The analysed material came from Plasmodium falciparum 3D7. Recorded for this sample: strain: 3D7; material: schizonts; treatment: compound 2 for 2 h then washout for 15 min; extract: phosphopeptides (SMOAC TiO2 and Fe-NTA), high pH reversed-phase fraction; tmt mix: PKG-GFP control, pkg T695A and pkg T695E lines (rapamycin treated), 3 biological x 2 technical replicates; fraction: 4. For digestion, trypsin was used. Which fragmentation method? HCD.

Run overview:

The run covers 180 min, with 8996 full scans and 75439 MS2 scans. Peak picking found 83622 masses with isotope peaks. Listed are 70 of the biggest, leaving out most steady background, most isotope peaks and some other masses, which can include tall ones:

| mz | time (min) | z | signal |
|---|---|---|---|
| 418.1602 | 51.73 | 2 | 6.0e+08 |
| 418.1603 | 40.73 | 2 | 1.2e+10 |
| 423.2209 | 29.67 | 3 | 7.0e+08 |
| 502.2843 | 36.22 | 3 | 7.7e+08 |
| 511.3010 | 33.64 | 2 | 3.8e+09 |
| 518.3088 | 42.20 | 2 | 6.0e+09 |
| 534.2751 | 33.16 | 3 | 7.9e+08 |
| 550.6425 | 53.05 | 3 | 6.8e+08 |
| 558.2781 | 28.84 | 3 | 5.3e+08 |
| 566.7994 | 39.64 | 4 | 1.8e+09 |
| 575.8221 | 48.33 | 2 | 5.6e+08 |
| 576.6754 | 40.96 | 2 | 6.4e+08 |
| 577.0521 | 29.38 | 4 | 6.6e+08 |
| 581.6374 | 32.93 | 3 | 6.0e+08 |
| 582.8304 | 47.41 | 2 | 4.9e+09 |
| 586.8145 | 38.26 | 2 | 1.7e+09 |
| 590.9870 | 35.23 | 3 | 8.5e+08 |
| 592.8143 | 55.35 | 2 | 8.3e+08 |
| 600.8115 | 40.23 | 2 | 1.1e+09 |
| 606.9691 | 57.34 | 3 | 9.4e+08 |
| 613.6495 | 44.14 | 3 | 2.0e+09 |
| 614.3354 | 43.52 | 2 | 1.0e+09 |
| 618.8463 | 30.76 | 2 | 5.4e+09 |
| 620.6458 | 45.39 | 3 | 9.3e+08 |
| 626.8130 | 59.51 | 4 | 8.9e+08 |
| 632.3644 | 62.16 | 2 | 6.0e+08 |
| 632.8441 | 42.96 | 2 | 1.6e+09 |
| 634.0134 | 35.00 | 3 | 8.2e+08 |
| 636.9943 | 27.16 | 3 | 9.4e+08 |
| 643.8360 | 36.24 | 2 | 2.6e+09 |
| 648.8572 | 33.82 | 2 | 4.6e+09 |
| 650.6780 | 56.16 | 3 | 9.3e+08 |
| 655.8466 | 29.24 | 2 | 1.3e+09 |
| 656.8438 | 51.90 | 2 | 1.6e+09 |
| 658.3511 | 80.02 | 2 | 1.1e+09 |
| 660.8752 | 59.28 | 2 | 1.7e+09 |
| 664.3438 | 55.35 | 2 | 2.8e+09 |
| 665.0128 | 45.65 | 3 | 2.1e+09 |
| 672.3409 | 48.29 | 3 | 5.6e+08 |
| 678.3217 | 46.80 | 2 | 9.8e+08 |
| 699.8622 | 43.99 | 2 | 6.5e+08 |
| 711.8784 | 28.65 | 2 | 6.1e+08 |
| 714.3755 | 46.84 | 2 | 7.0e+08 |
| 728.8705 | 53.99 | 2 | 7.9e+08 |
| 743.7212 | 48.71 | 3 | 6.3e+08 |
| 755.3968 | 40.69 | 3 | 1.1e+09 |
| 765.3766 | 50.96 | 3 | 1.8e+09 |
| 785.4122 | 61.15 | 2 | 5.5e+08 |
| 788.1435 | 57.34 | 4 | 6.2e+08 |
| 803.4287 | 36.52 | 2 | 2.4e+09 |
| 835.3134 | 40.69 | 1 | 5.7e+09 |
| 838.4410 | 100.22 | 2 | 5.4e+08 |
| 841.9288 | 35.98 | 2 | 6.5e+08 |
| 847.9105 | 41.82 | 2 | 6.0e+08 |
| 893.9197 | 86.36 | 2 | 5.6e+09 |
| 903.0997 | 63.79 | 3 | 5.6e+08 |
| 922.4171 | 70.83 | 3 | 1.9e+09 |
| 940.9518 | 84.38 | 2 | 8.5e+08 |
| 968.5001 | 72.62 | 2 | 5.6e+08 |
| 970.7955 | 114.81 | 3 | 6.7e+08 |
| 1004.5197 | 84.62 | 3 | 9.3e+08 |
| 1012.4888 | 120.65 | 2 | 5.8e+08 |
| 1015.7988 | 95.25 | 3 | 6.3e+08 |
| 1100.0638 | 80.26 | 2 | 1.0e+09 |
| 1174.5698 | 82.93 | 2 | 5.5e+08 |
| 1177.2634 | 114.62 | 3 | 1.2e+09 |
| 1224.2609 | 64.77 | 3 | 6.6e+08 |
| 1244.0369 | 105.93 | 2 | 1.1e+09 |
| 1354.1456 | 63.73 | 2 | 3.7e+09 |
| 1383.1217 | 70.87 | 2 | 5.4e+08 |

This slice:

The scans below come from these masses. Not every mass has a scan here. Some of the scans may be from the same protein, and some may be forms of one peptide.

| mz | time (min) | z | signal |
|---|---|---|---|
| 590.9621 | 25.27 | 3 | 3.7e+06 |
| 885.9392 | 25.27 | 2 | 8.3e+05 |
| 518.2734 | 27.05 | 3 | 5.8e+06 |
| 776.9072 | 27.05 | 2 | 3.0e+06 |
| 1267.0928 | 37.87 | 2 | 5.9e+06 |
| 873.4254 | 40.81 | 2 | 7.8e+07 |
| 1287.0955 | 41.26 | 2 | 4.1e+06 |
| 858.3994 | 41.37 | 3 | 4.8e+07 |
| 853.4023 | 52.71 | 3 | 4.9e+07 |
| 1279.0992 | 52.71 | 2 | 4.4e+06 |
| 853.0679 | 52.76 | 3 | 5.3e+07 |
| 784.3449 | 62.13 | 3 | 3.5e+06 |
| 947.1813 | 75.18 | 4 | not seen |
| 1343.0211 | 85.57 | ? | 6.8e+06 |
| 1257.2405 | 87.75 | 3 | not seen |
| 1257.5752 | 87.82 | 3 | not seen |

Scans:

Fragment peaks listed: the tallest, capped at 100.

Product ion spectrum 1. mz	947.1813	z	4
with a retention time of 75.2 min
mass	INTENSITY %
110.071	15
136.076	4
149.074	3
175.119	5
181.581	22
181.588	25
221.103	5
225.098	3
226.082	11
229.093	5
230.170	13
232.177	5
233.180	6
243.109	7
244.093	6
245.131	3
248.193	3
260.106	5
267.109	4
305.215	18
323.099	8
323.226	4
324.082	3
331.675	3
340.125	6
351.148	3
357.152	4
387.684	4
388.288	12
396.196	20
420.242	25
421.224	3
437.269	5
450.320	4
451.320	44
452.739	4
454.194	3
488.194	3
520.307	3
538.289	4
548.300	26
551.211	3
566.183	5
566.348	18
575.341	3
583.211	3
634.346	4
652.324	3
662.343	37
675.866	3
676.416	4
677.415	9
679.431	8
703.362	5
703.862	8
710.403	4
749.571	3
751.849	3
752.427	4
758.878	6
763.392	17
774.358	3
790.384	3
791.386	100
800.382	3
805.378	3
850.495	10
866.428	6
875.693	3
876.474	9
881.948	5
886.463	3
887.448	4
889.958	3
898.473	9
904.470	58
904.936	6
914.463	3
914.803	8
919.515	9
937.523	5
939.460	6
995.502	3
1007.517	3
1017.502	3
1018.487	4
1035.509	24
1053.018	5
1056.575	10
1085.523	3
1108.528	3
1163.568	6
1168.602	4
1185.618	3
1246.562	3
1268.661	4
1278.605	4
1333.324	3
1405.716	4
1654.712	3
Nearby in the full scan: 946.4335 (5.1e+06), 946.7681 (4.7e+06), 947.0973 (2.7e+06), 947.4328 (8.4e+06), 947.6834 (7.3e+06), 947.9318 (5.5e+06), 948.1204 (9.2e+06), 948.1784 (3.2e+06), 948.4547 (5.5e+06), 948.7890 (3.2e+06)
Best candidate: (tmtpro)-DQNELMQNNQDLDNIEHM(ox)EHS(ph)GNIDK(tmtpro) [0.99]
Peak identities: b4 (791.386) | b5 (904.470) | y1 (451.320) | b3 (662.343) | b2 (548.300) | b1 (420.242) | b6 (1035.509) | whole tag (305.215) | y2 (566.348) | a4 (763.392) | imm(H) (110.071) | int(NE-H2O) (226.082) | y5 (850.495) | y7-H3PO4 (1056.575) | y6-H3PO4 (919.515) | a5 (876.474) | y3 (679.431) | int(QN) (243.109) | b7 (1163.568) | int(NE) (244.093) | int(MQ) (260.106) | int(NN) (229.093) | int(EH) (267.109) | b5-NH3 (887.448) | a3 (634.346) | b6-NH3 (1018.487) | int(QNN) (357.152) | a6 (1007.517) | b5-H2O (886.463) | y8-H3PO4 (1185.618) | int(MQNN) (488.194) | int(LM) (245.131) | b4-NH3 (774.358) | y6 (1017.502) | a2 (520.307)

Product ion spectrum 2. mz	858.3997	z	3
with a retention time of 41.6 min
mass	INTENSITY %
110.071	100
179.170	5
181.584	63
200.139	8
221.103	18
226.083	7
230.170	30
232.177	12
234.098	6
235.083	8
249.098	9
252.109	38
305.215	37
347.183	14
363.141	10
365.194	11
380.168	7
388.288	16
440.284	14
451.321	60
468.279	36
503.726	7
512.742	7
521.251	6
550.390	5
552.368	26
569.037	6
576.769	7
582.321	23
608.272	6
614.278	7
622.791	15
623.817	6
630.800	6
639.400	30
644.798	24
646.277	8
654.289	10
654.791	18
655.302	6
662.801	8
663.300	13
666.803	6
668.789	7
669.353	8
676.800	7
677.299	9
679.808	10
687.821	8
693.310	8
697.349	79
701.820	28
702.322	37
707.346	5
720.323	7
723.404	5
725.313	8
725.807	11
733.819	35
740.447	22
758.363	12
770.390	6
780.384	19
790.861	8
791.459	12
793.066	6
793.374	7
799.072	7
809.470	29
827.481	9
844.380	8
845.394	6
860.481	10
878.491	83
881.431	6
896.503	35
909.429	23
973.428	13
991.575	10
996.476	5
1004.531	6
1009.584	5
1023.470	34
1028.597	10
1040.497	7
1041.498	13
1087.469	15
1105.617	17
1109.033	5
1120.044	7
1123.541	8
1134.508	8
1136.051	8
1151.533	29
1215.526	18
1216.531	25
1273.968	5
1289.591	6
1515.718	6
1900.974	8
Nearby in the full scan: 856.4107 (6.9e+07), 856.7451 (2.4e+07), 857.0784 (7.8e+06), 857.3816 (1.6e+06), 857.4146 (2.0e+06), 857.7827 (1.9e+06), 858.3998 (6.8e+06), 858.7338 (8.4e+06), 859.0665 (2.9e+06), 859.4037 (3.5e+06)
Best candidate: (tmtpro)-YNDM(ox)ENQHNLS(ph)STSTK(tmtpro) [0.75]; (tmtpro)-YNDM(ox)ENQHNLSS(ph)TSTK(tmtpro) [0.25]
Peak identities (top candidate): imm(H) (110.071) | b3 (697.349) | y1 (451.321) | whole tag (305.215) | b1 (468.279) | y6-H3PO4 (896.503) | b9++ (733.819) | b6-CH4SO (1023.470) | y3 (639.400) | b7-CH4SO (1151.533) | y5-H2O (809.470) | y2 (552.368) | b7 13C (1216.531) | b2 (582.321) | b5-CH4SO (909.429) | y4 (740.447) | b4-CH4SO (780.384) | b7 (1215.526) | b6 (1087.469) | a1 (440.284) | b5 (973.428) | int(HNL) (365.194) | y5 (827.481) | b8++ 13C (677.299) | b9-NH3++ (725.313) | a3 (669.353) | b4 (844.380) | b8++ (676.800) | int(NQH) (380.168) | b10-CH4SO (1515.718) | y7-H3PO4 (1009.584)

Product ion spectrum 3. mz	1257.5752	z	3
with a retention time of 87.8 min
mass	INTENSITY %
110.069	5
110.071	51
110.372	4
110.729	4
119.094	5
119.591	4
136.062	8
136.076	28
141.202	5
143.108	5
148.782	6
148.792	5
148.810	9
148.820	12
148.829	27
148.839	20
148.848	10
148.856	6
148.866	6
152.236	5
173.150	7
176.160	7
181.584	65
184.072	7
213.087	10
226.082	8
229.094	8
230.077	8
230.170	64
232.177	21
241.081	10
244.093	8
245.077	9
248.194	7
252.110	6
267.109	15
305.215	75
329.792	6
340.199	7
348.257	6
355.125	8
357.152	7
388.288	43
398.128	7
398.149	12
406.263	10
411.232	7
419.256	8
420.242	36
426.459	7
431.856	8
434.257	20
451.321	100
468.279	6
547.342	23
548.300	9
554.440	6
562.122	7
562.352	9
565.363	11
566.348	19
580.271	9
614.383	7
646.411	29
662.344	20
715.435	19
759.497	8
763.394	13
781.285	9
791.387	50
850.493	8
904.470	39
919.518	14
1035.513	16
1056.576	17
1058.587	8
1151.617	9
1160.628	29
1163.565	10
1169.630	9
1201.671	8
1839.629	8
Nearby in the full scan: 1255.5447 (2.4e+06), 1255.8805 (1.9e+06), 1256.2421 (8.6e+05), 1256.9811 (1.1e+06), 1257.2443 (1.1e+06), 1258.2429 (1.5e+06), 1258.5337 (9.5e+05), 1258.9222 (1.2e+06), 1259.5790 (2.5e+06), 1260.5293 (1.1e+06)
Best candidate: (tmtpro)-DQNELMQNNQDLDNIEHMEHS(ph)GNIDK(tmtpro) isolated at M+1 [0.80]
Peak identities: y1 (451.321) | whole tag (305.215) | imm(H) (110.071) | b4 (791.387) | b5 (904.470) | b1 (420.242) | b3 (662.344) | y2 (566.348) | y7-H3PO4 (1056.576) | b6 (1035.513) | y6-H3PO4 (919.518) | a4 (763.394) | int(EHM) (398.149) | b7 (1163.565) | b2 (548.300) | y5 (850.493) | int(QNN) (357.152)

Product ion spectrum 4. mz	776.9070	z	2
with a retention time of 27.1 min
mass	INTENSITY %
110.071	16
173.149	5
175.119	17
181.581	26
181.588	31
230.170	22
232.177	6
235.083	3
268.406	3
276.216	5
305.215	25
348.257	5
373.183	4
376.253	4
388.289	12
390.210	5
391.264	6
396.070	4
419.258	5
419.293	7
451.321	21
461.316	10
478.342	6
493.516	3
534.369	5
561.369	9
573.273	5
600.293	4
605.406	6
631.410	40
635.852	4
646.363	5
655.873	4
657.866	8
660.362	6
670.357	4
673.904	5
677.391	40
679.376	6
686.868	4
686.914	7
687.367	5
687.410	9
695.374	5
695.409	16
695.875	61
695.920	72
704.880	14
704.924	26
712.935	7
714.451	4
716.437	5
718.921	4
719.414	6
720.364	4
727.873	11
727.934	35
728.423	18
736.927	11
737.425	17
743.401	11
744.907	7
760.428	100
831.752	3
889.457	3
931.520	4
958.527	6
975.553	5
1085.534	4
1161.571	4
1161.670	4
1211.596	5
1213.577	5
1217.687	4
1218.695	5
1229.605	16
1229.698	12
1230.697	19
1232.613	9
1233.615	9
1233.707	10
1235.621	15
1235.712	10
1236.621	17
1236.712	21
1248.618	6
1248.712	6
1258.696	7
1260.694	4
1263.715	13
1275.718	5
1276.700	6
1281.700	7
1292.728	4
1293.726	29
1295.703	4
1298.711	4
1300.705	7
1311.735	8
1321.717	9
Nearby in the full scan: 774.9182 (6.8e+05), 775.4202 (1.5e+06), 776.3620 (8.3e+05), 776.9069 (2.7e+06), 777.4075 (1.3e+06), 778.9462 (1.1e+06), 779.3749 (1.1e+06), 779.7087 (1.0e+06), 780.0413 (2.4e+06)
Best candidate: (tmtpro)-RTDT(ph)PM(ox)K(tmtpro) [0.90]
Peak identities: b4-H3PO4 (760.428) | b3 (677.391) | y3-CH4SO (631.410) | whole tag (305.215) | y1 (451.321) | y3 (695.409) | b1 (461.316) | prec-CH4SO++ (744.907) | b3-NH3 (660.362) | a2 (534.369)

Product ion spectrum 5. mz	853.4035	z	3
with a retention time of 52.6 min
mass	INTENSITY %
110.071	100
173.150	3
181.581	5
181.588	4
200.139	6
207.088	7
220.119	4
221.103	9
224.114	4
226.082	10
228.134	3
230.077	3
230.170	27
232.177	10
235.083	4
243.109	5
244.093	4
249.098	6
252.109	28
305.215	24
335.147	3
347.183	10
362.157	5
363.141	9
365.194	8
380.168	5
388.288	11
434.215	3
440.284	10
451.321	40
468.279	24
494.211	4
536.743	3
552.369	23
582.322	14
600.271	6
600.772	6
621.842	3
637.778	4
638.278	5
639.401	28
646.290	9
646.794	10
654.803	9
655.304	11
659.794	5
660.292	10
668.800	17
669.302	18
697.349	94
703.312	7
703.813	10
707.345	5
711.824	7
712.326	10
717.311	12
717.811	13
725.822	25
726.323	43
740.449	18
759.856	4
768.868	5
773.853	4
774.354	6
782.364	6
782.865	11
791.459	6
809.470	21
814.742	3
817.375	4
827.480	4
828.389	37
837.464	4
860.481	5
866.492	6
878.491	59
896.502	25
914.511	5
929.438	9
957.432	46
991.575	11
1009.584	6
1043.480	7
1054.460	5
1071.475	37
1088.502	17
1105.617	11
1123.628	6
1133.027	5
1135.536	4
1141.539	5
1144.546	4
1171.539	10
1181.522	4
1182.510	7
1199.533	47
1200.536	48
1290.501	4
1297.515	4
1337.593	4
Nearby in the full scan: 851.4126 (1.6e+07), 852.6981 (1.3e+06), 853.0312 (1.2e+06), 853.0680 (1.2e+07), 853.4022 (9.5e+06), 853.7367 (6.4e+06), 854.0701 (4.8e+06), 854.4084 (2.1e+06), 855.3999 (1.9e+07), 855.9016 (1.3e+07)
Best candidate: (tmtpro)-YNDMENQHNLS(ph)STSTK(tmtpro) isolated at M+1 [0.75]; (tmtpro)-YNDMENQHNLSS(ph)TSTK(tmtpro) isolated at M+1 [0.20]
Peak identities (top candidate): imm(H) (110.071) | b3 (697.349) | b7 13C (1200.536) | b7 (1199.533) | b5 (957.432) | b9++ 13C (726.323) | y1 (451.321) | b6 (1071.475) | b4 (828.389) | int(HN) (252.109) | y3 (639.401) | y6-H3PO4 (896.502) | b9++ (725.822) | whole tag (305.215) | b1 (468.279) | y2 (552.369) | y5-H2O (809.470) | b8++ 13C (669.302) | y4 (740.449) | b8++ (668.800) | b2 (582.322) | b9-NH3++ 13C (717.811) | b9-NH3++ (717.311) | b10++ 13C (782.865) | a1 (440.284) | a7 (1171.539) | int(EN-H2O) (226.082) | b8-NH3++ (660.292) | a5 (929.438) | int(HNL) (365.194) | a6 (1043.480) | b7-NH3 (1182.510) | y8-H3PO4 (1123.628) | y7-H3PO4 (1009.584) | b10++ (782.364) | int(NL-CO) (200.139) | b10-NH3++ 13C (774.354) | int(NQH) (380.168) | int(NQ) (243.109) | b8-H2O++ (659.794) | y5 (827.480) | int(NQHN) (494.211) | b10-NH3++ (773.853) | int(EN) (244.093) | int(HN-CO) (224.114) | b7-H2O (1181.522) | int(NL) (228.134) | int(ND) (230.077)

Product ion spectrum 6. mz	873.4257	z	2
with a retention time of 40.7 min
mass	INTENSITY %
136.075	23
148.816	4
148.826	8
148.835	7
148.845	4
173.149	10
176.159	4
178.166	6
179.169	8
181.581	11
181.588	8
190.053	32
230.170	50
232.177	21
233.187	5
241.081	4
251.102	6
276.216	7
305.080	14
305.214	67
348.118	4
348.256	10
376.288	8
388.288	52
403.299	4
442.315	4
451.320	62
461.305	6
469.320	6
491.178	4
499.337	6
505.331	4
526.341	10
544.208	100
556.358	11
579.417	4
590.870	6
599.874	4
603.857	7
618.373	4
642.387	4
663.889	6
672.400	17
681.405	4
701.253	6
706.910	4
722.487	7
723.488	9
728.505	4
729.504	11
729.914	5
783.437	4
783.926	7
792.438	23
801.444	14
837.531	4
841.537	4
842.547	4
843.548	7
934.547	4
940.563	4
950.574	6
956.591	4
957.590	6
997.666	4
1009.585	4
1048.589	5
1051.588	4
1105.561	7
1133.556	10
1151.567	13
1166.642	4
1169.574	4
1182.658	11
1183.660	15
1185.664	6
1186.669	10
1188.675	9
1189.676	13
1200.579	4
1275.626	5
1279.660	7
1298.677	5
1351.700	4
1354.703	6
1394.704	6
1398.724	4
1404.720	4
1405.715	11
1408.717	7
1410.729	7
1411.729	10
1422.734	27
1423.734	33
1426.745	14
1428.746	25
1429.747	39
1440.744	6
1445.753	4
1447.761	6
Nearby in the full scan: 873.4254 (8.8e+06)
Best candidate: (ac)-M(ox)DYS(ph)NNK(tmtpro)K(tmtpro) [0.99]
Peak identities: whole tag (305.214) | y1 (451.320) | b1 (190.053) | imm(Y) (136.075) | y6-H3PO4++ (672.400) | b2 (305.080) | y4++ (556.358) | y5-H3PO4++ (590.870) | y7-H3PO4++ (729.914) | y3 (997.666) | b2-CH4SO (241.081)

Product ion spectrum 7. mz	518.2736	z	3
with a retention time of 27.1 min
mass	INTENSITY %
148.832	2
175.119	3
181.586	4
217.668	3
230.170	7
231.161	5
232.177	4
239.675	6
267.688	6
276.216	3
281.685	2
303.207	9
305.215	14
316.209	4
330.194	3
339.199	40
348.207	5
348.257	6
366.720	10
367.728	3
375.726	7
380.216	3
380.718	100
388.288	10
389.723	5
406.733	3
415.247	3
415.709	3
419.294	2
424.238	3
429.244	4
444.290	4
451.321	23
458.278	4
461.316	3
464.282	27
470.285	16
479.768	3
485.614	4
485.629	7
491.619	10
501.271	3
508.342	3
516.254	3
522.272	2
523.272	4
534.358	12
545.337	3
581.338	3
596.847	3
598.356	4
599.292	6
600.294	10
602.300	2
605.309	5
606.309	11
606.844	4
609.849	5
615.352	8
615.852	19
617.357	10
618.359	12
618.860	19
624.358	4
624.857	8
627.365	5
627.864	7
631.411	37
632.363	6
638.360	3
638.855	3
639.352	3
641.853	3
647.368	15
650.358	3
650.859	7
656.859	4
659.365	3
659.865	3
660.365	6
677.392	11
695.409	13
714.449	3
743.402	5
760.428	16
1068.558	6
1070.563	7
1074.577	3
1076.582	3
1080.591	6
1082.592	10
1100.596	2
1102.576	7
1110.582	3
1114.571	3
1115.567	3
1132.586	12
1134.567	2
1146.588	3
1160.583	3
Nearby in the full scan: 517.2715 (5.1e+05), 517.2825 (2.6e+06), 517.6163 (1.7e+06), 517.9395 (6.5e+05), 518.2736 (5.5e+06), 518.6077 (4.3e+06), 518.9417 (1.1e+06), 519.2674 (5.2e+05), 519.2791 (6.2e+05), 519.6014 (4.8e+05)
Same neutral mass as scan 4, in a different charge state and at about the same time. Shared peaks include scan 4's b1, b3, y1 and y3.
Best candidate: (tmtpro)-RTDT(ph)PM(ox)K(tmtpro) [0.99]
Peak identities: b4-H3PO4++ (380.718) | b3++ (339.199) | y3-CH4SO (631.411) | y1 (451.321) | b4-H3PO4 (760.428) | whole tag (305.215) | y3 (695.409) | y2-CH4SO (534.358) | b3 (677.392) | b3-NH3 (660.365) | y3++ (348.207) | y4-H3PO4++ (389.723) | b1++ (231.161) | b5-H3PO4++ (429.244) | y3-CH4SO++ (316.209) | y2 (598.356) | prec-H3PO4+++ (485.614) | b2-NH3 (545.337) | b3-H2O++ (330.194) | b1 (461.316) | b2++ (281.685)

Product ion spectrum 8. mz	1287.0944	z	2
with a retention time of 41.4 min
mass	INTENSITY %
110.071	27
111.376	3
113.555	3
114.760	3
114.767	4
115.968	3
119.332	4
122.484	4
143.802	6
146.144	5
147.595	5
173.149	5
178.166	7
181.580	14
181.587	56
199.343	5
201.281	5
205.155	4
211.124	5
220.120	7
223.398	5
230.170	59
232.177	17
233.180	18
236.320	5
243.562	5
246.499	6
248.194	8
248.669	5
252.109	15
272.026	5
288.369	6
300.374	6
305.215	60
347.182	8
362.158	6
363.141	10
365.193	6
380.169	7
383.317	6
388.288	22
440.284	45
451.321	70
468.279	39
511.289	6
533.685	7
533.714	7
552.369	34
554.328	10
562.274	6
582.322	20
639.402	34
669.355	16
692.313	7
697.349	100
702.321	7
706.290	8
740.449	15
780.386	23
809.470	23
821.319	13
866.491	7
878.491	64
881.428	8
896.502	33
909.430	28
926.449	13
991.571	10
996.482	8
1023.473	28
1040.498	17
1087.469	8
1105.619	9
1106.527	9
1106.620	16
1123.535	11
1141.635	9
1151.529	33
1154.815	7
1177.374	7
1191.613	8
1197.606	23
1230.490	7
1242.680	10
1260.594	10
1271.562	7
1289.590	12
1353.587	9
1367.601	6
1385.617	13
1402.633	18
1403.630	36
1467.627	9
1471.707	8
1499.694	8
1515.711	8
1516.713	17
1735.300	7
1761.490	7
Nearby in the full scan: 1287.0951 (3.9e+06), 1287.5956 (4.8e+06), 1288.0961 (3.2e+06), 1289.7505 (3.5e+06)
Best candidate: (tmtpro)-YNDM(ox)ENQHNLSS(ph)TSTK(tmtpro) [0.90]; (tmtpro)-YNDM(ox)ENQHNLS(ph)STSTK(tmtpro) [0.10]
Peak identities (top candidate): b3 (697.349) | y1 (451.321) | whole tag (305.215) | a1 (440.284) | b1 (468.279) | y3 (639.402) | y2 (552.369) | b7-CH4SO (1151.529) | y6-H3PO4 (896.502) | b6-CH4SO (1023.473) | b5-CH4SO (909.430) | imm(H) (110.071) | y5-H3PO4 (809.470) | b4-CH4SO (780.386) | b2 (582.322) | b9-CH4SO (1402.633) | a3 (669.355) | y4 (740.449) | a2 (554.328) | b6 (1087.469) | b10-CH4SO (1515.711) | int(NQH) (380.169) | int(HNL) (365.193)

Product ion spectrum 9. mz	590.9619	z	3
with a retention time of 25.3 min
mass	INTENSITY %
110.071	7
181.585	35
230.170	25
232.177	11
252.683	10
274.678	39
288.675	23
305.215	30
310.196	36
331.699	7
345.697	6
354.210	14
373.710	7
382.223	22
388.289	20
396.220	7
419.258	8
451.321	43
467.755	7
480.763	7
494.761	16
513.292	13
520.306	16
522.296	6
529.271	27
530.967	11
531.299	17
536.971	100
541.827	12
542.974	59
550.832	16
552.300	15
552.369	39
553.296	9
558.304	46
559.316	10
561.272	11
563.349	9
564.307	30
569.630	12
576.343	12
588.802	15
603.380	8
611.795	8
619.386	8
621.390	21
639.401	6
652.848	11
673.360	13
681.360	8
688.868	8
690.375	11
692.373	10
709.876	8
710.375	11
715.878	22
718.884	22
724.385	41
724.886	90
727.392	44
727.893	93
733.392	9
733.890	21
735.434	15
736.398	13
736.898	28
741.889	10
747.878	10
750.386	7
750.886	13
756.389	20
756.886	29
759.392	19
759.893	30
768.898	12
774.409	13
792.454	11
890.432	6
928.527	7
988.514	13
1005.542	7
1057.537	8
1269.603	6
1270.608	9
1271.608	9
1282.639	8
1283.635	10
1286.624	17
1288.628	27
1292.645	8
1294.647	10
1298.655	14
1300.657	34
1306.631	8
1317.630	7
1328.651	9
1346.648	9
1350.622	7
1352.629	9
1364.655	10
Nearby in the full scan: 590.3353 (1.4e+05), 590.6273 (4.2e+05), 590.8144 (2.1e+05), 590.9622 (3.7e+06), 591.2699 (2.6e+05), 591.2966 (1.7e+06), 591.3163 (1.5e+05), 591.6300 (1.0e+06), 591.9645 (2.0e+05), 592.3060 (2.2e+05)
Best candidate: (tmtpro)-RDNTM(ox)NS(ph)TK(tmtpro) [0.98]
Peak identities: prec-H3PO4+++ (558.304) | y1 (451.321) | y2 (552.369) | whole tag (305.215) | b2++ (288.675) | y3-H3PO4 (621.390) | y4-H3PO4 (735.434) | b3-NH3 (673.360) | b4-NH3 (774.409) | b6-CH4SO (988.514) | prec-CH4SO+++ (569.630) | b2 (576.343) | b7-H3PO4++ (561.272) | b2-NH3 (559.316) | b8-H3PO4++ (611.795) | b4++ (396.220) | b3++ (345.697)

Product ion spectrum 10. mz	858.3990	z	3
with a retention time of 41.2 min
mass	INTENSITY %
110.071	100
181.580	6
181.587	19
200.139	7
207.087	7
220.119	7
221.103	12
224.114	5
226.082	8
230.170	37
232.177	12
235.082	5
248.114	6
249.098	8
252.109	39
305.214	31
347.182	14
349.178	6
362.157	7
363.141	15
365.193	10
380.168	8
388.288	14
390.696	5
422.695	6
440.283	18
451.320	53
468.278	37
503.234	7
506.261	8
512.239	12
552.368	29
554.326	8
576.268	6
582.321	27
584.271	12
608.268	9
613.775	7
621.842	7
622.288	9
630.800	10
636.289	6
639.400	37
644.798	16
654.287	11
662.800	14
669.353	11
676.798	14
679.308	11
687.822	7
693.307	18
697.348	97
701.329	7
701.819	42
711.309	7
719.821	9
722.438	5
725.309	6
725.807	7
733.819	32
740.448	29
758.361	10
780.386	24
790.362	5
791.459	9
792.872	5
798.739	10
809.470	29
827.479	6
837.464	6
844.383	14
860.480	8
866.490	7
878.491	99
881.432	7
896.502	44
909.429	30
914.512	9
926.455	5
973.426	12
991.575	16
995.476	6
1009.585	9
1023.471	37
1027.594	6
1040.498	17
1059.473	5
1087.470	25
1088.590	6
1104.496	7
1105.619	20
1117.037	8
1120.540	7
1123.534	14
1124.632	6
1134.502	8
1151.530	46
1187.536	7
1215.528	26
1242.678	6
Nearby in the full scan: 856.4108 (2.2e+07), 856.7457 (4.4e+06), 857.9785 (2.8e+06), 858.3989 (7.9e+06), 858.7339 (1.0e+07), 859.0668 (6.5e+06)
The same neutral mass as scan 8, in a different charge state and at about the same time. A modification may sit on another residue here, which would move the fragments between the two sites. Shared peaks include that scan's b1, b2, b3, b6, y1, y2, y3 and y4.
Best candidate: (tmtpro)-YNDM(ox)ENQHNLS(ph)STSTK(tmtpro) [0.60]; (tmtpro)-YNDM(ox)ENQHNLSS(ph)TSTK(tmtpro) [0.40]
Peak identities (top candidate): imm(H) (110.071) | b3 (697.348) | y1 (451.320) | b7-CH4SO (1151.530) | y6-H3PO4 (896.502) | int(HN) (252.109) | b6-CH4SO (1023.471) | y3 (639.400) | b1 (468.278) | b9++ (733.819) | whole tag (305.214) | b5-CH4SO (909.429) | y2 (552.368) | y5-H2O (809.470) | y4 (740.448) | b2 (582.321) | b7 (1215.528) | b6 (1087.470) | b4-CH4SO (780.386) | a1 (440.283) | b4 (844.383) | b8++ (676.798) | b5 (973.426) | a3 (669.353) | int(HNL) (365.193) | y7-H3PO4 (1009.585) | int(NQH) (380.168) | a2 (554.326) | b9-NH3++ 13C (725.807) | a7 (1187.536) | y5 (827.479) | b9-NH3++ (725.309) | int(HN-CO) (224.114) | y4-H2O (722.438) | a6 (1059.473) | b10++ (790.362)

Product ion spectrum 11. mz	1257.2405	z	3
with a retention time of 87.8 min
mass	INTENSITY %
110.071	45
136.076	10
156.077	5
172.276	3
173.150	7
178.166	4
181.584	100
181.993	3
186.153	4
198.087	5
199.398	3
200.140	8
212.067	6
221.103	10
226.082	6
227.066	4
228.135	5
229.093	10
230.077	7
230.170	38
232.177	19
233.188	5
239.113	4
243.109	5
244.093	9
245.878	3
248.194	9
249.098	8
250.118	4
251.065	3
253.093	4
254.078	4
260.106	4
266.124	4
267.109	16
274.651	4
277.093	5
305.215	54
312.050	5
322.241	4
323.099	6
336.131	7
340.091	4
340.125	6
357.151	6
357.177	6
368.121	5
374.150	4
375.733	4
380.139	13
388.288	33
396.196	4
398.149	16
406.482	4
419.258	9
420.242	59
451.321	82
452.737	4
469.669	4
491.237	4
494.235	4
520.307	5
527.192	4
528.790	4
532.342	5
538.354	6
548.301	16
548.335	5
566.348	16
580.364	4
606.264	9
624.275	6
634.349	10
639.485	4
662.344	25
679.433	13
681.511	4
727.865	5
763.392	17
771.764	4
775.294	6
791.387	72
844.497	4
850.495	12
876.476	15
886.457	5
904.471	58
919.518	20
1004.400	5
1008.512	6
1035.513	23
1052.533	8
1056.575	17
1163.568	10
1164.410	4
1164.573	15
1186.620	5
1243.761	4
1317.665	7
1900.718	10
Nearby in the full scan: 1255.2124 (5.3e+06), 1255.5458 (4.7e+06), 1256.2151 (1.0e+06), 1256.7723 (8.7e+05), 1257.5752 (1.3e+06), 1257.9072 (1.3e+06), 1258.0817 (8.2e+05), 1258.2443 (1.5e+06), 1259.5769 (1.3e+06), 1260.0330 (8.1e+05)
Relative to scan 1, the neutral mass is about 16.00 Da lighter. Recurring here: that scan's b4, b5, b6, b7, y1, y2, y3 and y5.
Best candidate: (tmtpro)-DQNELMQNNQDLDNIEHMEHS(ph)GNIDK(tmtpro) [0.99]
Peak identities: y1 (451.321) | b4 (791.387) | b1 (420.242) | b5 (904.471) | whole tag (305.215) | imm(H) (110.071) | b3 (662.344) | b6 (1035.513) | y6-H3PO4 (919.518) | a4 (763.392) | y7-H3PO4 (1056.575) | y2 (566.348) | int(EH) (267.109) | b2 (548.301) | int(EHM) (398.149) | a5 (876.476) | b7 13C (1164.573) | y3 (679.433) | int(EHM-H2O) (380.139) | y5 (850.495) | b7 (1163.568) | a3 (634.349) | int(NN) (229.093) | int(NE) (244.093) | int(EH-H2O) (249.098) | int(NI-CO) (200.140) | int(DN) (230.077) | int(NE-H2O) (226.082) | int(NEL) (357.177) | int(QNN) (357.151) | b5-H2O (886.457) | y2-H2O (548.335) | int(QN) (243.109) | a2 (520.307) | int(NI) (228.135) | y7-H3PO4++ (528.790) | int(EHME) (527.192) | int(MQN) (374.150) | int(NIEH) (494.235) | int(EH-CO) (239.113) | int(MQ) (260.106)

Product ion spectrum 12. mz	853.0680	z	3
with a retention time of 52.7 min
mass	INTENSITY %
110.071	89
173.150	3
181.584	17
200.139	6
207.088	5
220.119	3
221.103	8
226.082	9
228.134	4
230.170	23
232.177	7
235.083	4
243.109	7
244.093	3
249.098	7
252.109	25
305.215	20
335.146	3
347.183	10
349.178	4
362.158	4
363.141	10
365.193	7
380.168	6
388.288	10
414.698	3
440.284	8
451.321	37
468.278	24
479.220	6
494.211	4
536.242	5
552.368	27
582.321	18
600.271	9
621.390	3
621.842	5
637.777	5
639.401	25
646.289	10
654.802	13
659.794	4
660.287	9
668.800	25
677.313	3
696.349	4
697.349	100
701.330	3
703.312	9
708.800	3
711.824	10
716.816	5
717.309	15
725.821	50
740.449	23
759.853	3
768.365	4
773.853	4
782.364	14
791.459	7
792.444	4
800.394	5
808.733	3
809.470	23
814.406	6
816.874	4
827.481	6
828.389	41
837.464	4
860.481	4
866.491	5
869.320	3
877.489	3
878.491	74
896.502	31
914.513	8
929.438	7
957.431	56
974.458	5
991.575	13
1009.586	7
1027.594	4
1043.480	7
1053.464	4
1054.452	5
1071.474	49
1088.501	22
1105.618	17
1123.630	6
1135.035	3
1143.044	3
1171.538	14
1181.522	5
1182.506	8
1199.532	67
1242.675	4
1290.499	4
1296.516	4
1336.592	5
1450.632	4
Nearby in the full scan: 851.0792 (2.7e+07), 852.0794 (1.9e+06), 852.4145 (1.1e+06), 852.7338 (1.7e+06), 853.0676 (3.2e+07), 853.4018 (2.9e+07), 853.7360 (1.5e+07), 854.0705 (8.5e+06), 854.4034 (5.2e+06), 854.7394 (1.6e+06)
Against scan 8, the neutral mass is about 15.99 Da lighter. Shared peaks include scan 8's b1, b2, b3, y1, y2, y3 and y4. Moved by the same mass: that scan's b6 to 1071.474.
Best candidate: (tmtpro)-YNDMENQHNLS(ph)STSTK(tmtpro) [0.95]
Peak identities: b3 (697.349) | imm(H) (110.071) | b7 (1199.532) | b5 (957.431) | b9++ (725.821) | b6 (1071.474) | b4 (828.389) | y1 (451.321) | y6-H3PO4 (896.502) | y2 (552.368) | y3 (639.401) | int(HN) (252.109) | b8++ (668.800) | b1 (468.278) | y4 (740.449) | y5-H2O (809.470) | whole tag (305.215) | b2 (582.321) | b9-NH3++ (717.309) | b10++ (782.364) | a7 (1171.538) | b8-NH3++ (660.287) | int(EN-H2O) (226.082) | a1 (440.284) | b7-NH3 (1182.506) | a5 (929.438) | y7-H3PO4 (1009.586) | int(HNL) (365.193) | int(NQ) (243.109) | a6 (1043.480) | int(NQH) (380.168) | int(NL-CO) (200.139) | y8-H3PO4 (1123.630) | y5 (827.481) | a4 (800.394) | b8 (1336.592) | b7-H2O (1181.522) | b9-H2O++ (716.816) | b6-NH3 (1054.452) | b9 (1450.632) | b11-H3PO4++ (816.874) | int(NQHN) (494.211) | b8-H2O++ (659.794) | b10-NH3++ (773.853) | int(NL) (228.134) | b6-H2O (1053.464) | y3-H2O (621.390) | int(EN) (244.093)

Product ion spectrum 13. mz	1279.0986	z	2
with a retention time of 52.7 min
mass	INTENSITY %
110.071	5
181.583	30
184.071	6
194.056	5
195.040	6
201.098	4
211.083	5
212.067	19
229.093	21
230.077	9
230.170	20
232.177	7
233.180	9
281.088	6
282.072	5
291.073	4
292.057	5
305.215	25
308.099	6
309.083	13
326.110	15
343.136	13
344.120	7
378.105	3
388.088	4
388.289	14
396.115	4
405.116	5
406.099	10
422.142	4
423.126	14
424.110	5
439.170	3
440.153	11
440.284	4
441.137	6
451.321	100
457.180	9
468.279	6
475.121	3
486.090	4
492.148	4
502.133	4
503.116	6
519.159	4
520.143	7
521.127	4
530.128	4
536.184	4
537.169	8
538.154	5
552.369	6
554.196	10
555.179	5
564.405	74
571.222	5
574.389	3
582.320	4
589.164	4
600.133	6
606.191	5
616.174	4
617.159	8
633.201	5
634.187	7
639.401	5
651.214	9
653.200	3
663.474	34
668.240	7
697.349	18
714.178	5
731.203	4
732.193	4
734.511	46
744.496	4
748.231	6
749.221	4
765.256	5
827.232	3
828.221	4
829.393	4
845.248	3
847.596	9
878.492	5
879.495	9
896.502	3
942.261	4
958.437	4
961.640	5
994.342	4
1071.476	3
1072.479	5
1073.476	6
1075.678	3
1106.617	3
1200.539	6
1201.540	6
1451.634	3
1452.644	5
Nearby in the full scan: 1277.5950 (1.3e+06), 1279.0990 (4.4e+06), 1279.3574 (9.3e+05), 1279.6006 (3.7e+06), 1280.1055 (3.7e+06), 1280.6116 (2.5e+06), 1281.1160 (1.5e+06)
Best candidate: (tmtpro)-YNDMENQHNLS(ph)STSTK(tmtpro) [0.45]; (tmtpro)-YNDMENQHNLSS(ph)TSTK(tmtpro) [0.35]; (tmtpro)-YNDMENQHNLSST(ph)STK(tmtpro) [0.20]
Peak identities (top candidate): y1 (451.321) | whole tag (305.215) | b3 (697.349) | y2 (552.369) | b1 (468.279) | imm(H) (110.071) | y3 (639.401) | a1 (440.284) | b2 (582.320) | y6-H3PO4 (896.502) | b6 (1071.476)

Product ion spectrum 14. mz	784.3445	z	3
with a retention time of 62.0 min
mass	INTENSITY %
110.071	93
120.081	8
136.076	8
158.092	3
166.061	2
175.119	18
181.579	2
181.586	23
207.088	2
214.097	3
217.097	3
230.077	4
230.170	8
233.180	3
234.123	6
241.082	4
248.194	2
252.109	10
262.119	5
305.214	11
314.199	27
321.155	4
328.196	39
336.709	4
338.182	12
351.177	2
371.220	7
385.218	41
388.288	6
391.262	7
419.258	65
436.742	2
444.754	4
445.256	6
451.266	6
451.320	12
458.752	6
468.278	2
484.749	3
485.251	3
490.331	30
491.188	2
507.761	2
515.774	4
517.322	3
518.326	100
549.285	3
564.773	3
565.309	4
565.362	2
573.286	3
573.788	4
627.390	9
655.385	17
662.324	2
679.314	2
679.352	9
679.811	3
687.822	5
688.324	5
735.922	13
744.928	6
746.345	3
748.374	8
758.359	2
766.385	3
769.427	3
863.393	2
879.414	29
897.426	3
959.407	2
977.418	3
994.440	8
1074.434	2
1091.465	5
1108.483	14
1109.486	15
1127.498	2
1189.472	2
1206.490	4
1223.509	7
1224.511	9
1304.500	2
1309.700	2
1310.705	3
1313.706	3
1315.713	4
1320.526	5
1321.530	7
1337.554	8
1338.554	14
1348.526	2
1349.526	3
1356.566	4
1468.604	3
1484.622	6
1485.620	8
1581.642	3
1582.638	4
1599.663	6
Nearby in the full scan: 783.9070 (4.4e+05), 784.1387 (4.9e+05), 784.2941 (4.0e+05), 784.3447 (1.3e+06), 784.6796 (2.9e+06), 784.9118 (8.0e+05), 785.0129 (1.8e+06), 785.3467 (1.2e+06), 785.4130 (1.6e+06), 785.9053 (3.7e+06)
Best candidate: (tmtpro)-NVHNFNDNDMS(ph)NNLYR [0.99]
Peak identities: b2 (518.326) | imm(H) (110.071) | b1 (419.258) | b4++ (385.218) | b3++ (328.196) | a2 (490.331) | y7-H3PO4 (879.414) | y1 (175.119) | b3 (655.385) | y9-H3PO4 13C (1109.486) | y9-H3PO4 (1108.483) | y2 (338.182) | whole tag (305.214) | int(HN) (252.109) | a3 (627.390) | y10-H3PO4 13C (1224.511) | y5 (679.352) | y12-H3PO4 13C (1485.620) | imm(F) (120.081) | y8-H3PO4 (994.440) | y11-H3PO4 (1337.554) | y6-H3PO4 (748.374) | imm(Y) (136.076) | a1 (391.262) | y10-H3PO4 (1223.509) | int(NF-CO) (234.123) | y3 (451.266) | b5++ (458.752) | y12-H3PO4 (1484.622) | int(NF) (262.119) | b9++ 13C (688.324) | b9++ (687.822) | int(ND) (230.077) | y2-NH3 (321.155) | y4 (565.309) | b6++ (515.774) | y1-NH3 (158.092) | b7-NH3++ (564.773) | b4 (769.427) | b9-NH3++ 13C (679.811) | b7++ (573.286) | y5-NH3 (662.324) | int(VHN) (351.177) | b9-NH3++ (679.314) | int(NFND) (491.188)

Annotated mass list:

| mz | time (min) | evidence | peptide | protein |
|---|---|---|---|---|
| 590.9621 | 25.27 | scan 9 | (tmtpro)-RDNTM(ox)NS(ph)TK(tmtpro) | Serine/threonine protein kinase, putative (Q8IHR5) |
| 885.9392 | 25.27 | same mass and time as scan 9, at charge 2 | (tmtpro)-RDNTM(ox)NS(ph)TK(tmtpro) | Serine/threonine protein kinase, putative (Q8IHR5) |
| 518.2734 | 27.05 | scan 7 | (tmtpro)-RTDT(ph)PM(ox)K(tmtpro) | Serine/threonine protein kinase, putative (Q8IHR5) |
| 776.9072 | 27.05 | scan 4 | (tmtpro)-RTDT(ph)PM(ox)K(tmtpro) | Serine/threonine protein kinase, putative (Q8IHR5) |
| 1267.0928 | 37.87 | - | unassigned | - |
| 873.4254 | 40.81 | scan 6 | (ac)-M(ox)DYS(ph)NNK(tmtpro)K(tmtpro) | Serine/threonine protein kinase, putative (Q8IHR5) |
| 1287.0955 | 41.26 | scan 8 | (tmtpro)-YNDM(ox)ENQHNLSS(ph)TSTK(tmtpro) (site uncertain) | Serine/threonine protein kinase, putative (Q8IHR5) |
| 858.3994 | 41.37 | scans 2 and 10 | (tmtpro)-YNDM(ox)ENQHNLS(ph)STSTK(tmtpro) (site uncertain) | Serine/threonine protein kinase, putative (Q8IHR5) |
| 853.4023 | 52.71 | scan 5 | (tmtpro)-YNDMENQHNLS(ph)STSTK(tmtpro) isolated at M+1 (site uncertain) | Serine/threonine protein kinase, putative (Q8IHR5) |
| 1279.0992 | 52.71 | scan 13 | (tmtpro)-YNDMENQHNLS(ph)STSTK(tmtpro) (site uncertain) | Serine/threonine protein kinase, putative (Q8IHR5) |
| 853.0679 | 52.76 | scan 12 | (tmtpro)-YNDMENQHNLS(ph)STSTK(tmtpro) | Serine/threonine protein kinase, putative (Q8IHR5) |
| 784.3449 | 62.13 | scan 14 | (tmtpro)-NVHNFNDNDMS(ph)NNLYR | Serine/threonine protein kinase, putative (Q8IHR5) |
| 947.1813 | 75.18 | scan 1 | (tmtpro)-DQNELMQNNQDLDNIEHM(ox)EHS(ph)GNIDK(tmtpro) | Serine/threonine protein kinase, putative (Q8IHR5) |
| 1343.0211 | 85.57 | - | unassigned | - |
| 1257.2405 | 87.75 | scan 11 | (tmtpro)-DQNELMQNNQDLDNIEHMEHS(ph)GNIDK(tmtpro) | Serine/threonine protein kinase, putative (Q8IHR5) |
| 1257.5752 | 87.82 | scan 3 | (tmtpro)-DQNELMQNNQDLDNIEHMEHS(ph)GNIDK(tmtpro) isolated at M+1 (uncertain) | Serine/threonine protein kinase, putative (Q8IHR5), if the peptide is right |

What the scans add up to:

- Scans 1, 2, 4, 5, 6, 7, 8, 9, 10, 11, 12, 13 and 14: 6 peptides of Serine/threonine protein kinase, putative (PF3D7_1145200, Q8IHR5). These scans cover residues 1-8, 447-462, 533-558, 1353-1361, 1598-1604 and 1800-1815 of its 2015 residues. Scan 3 may belong here too.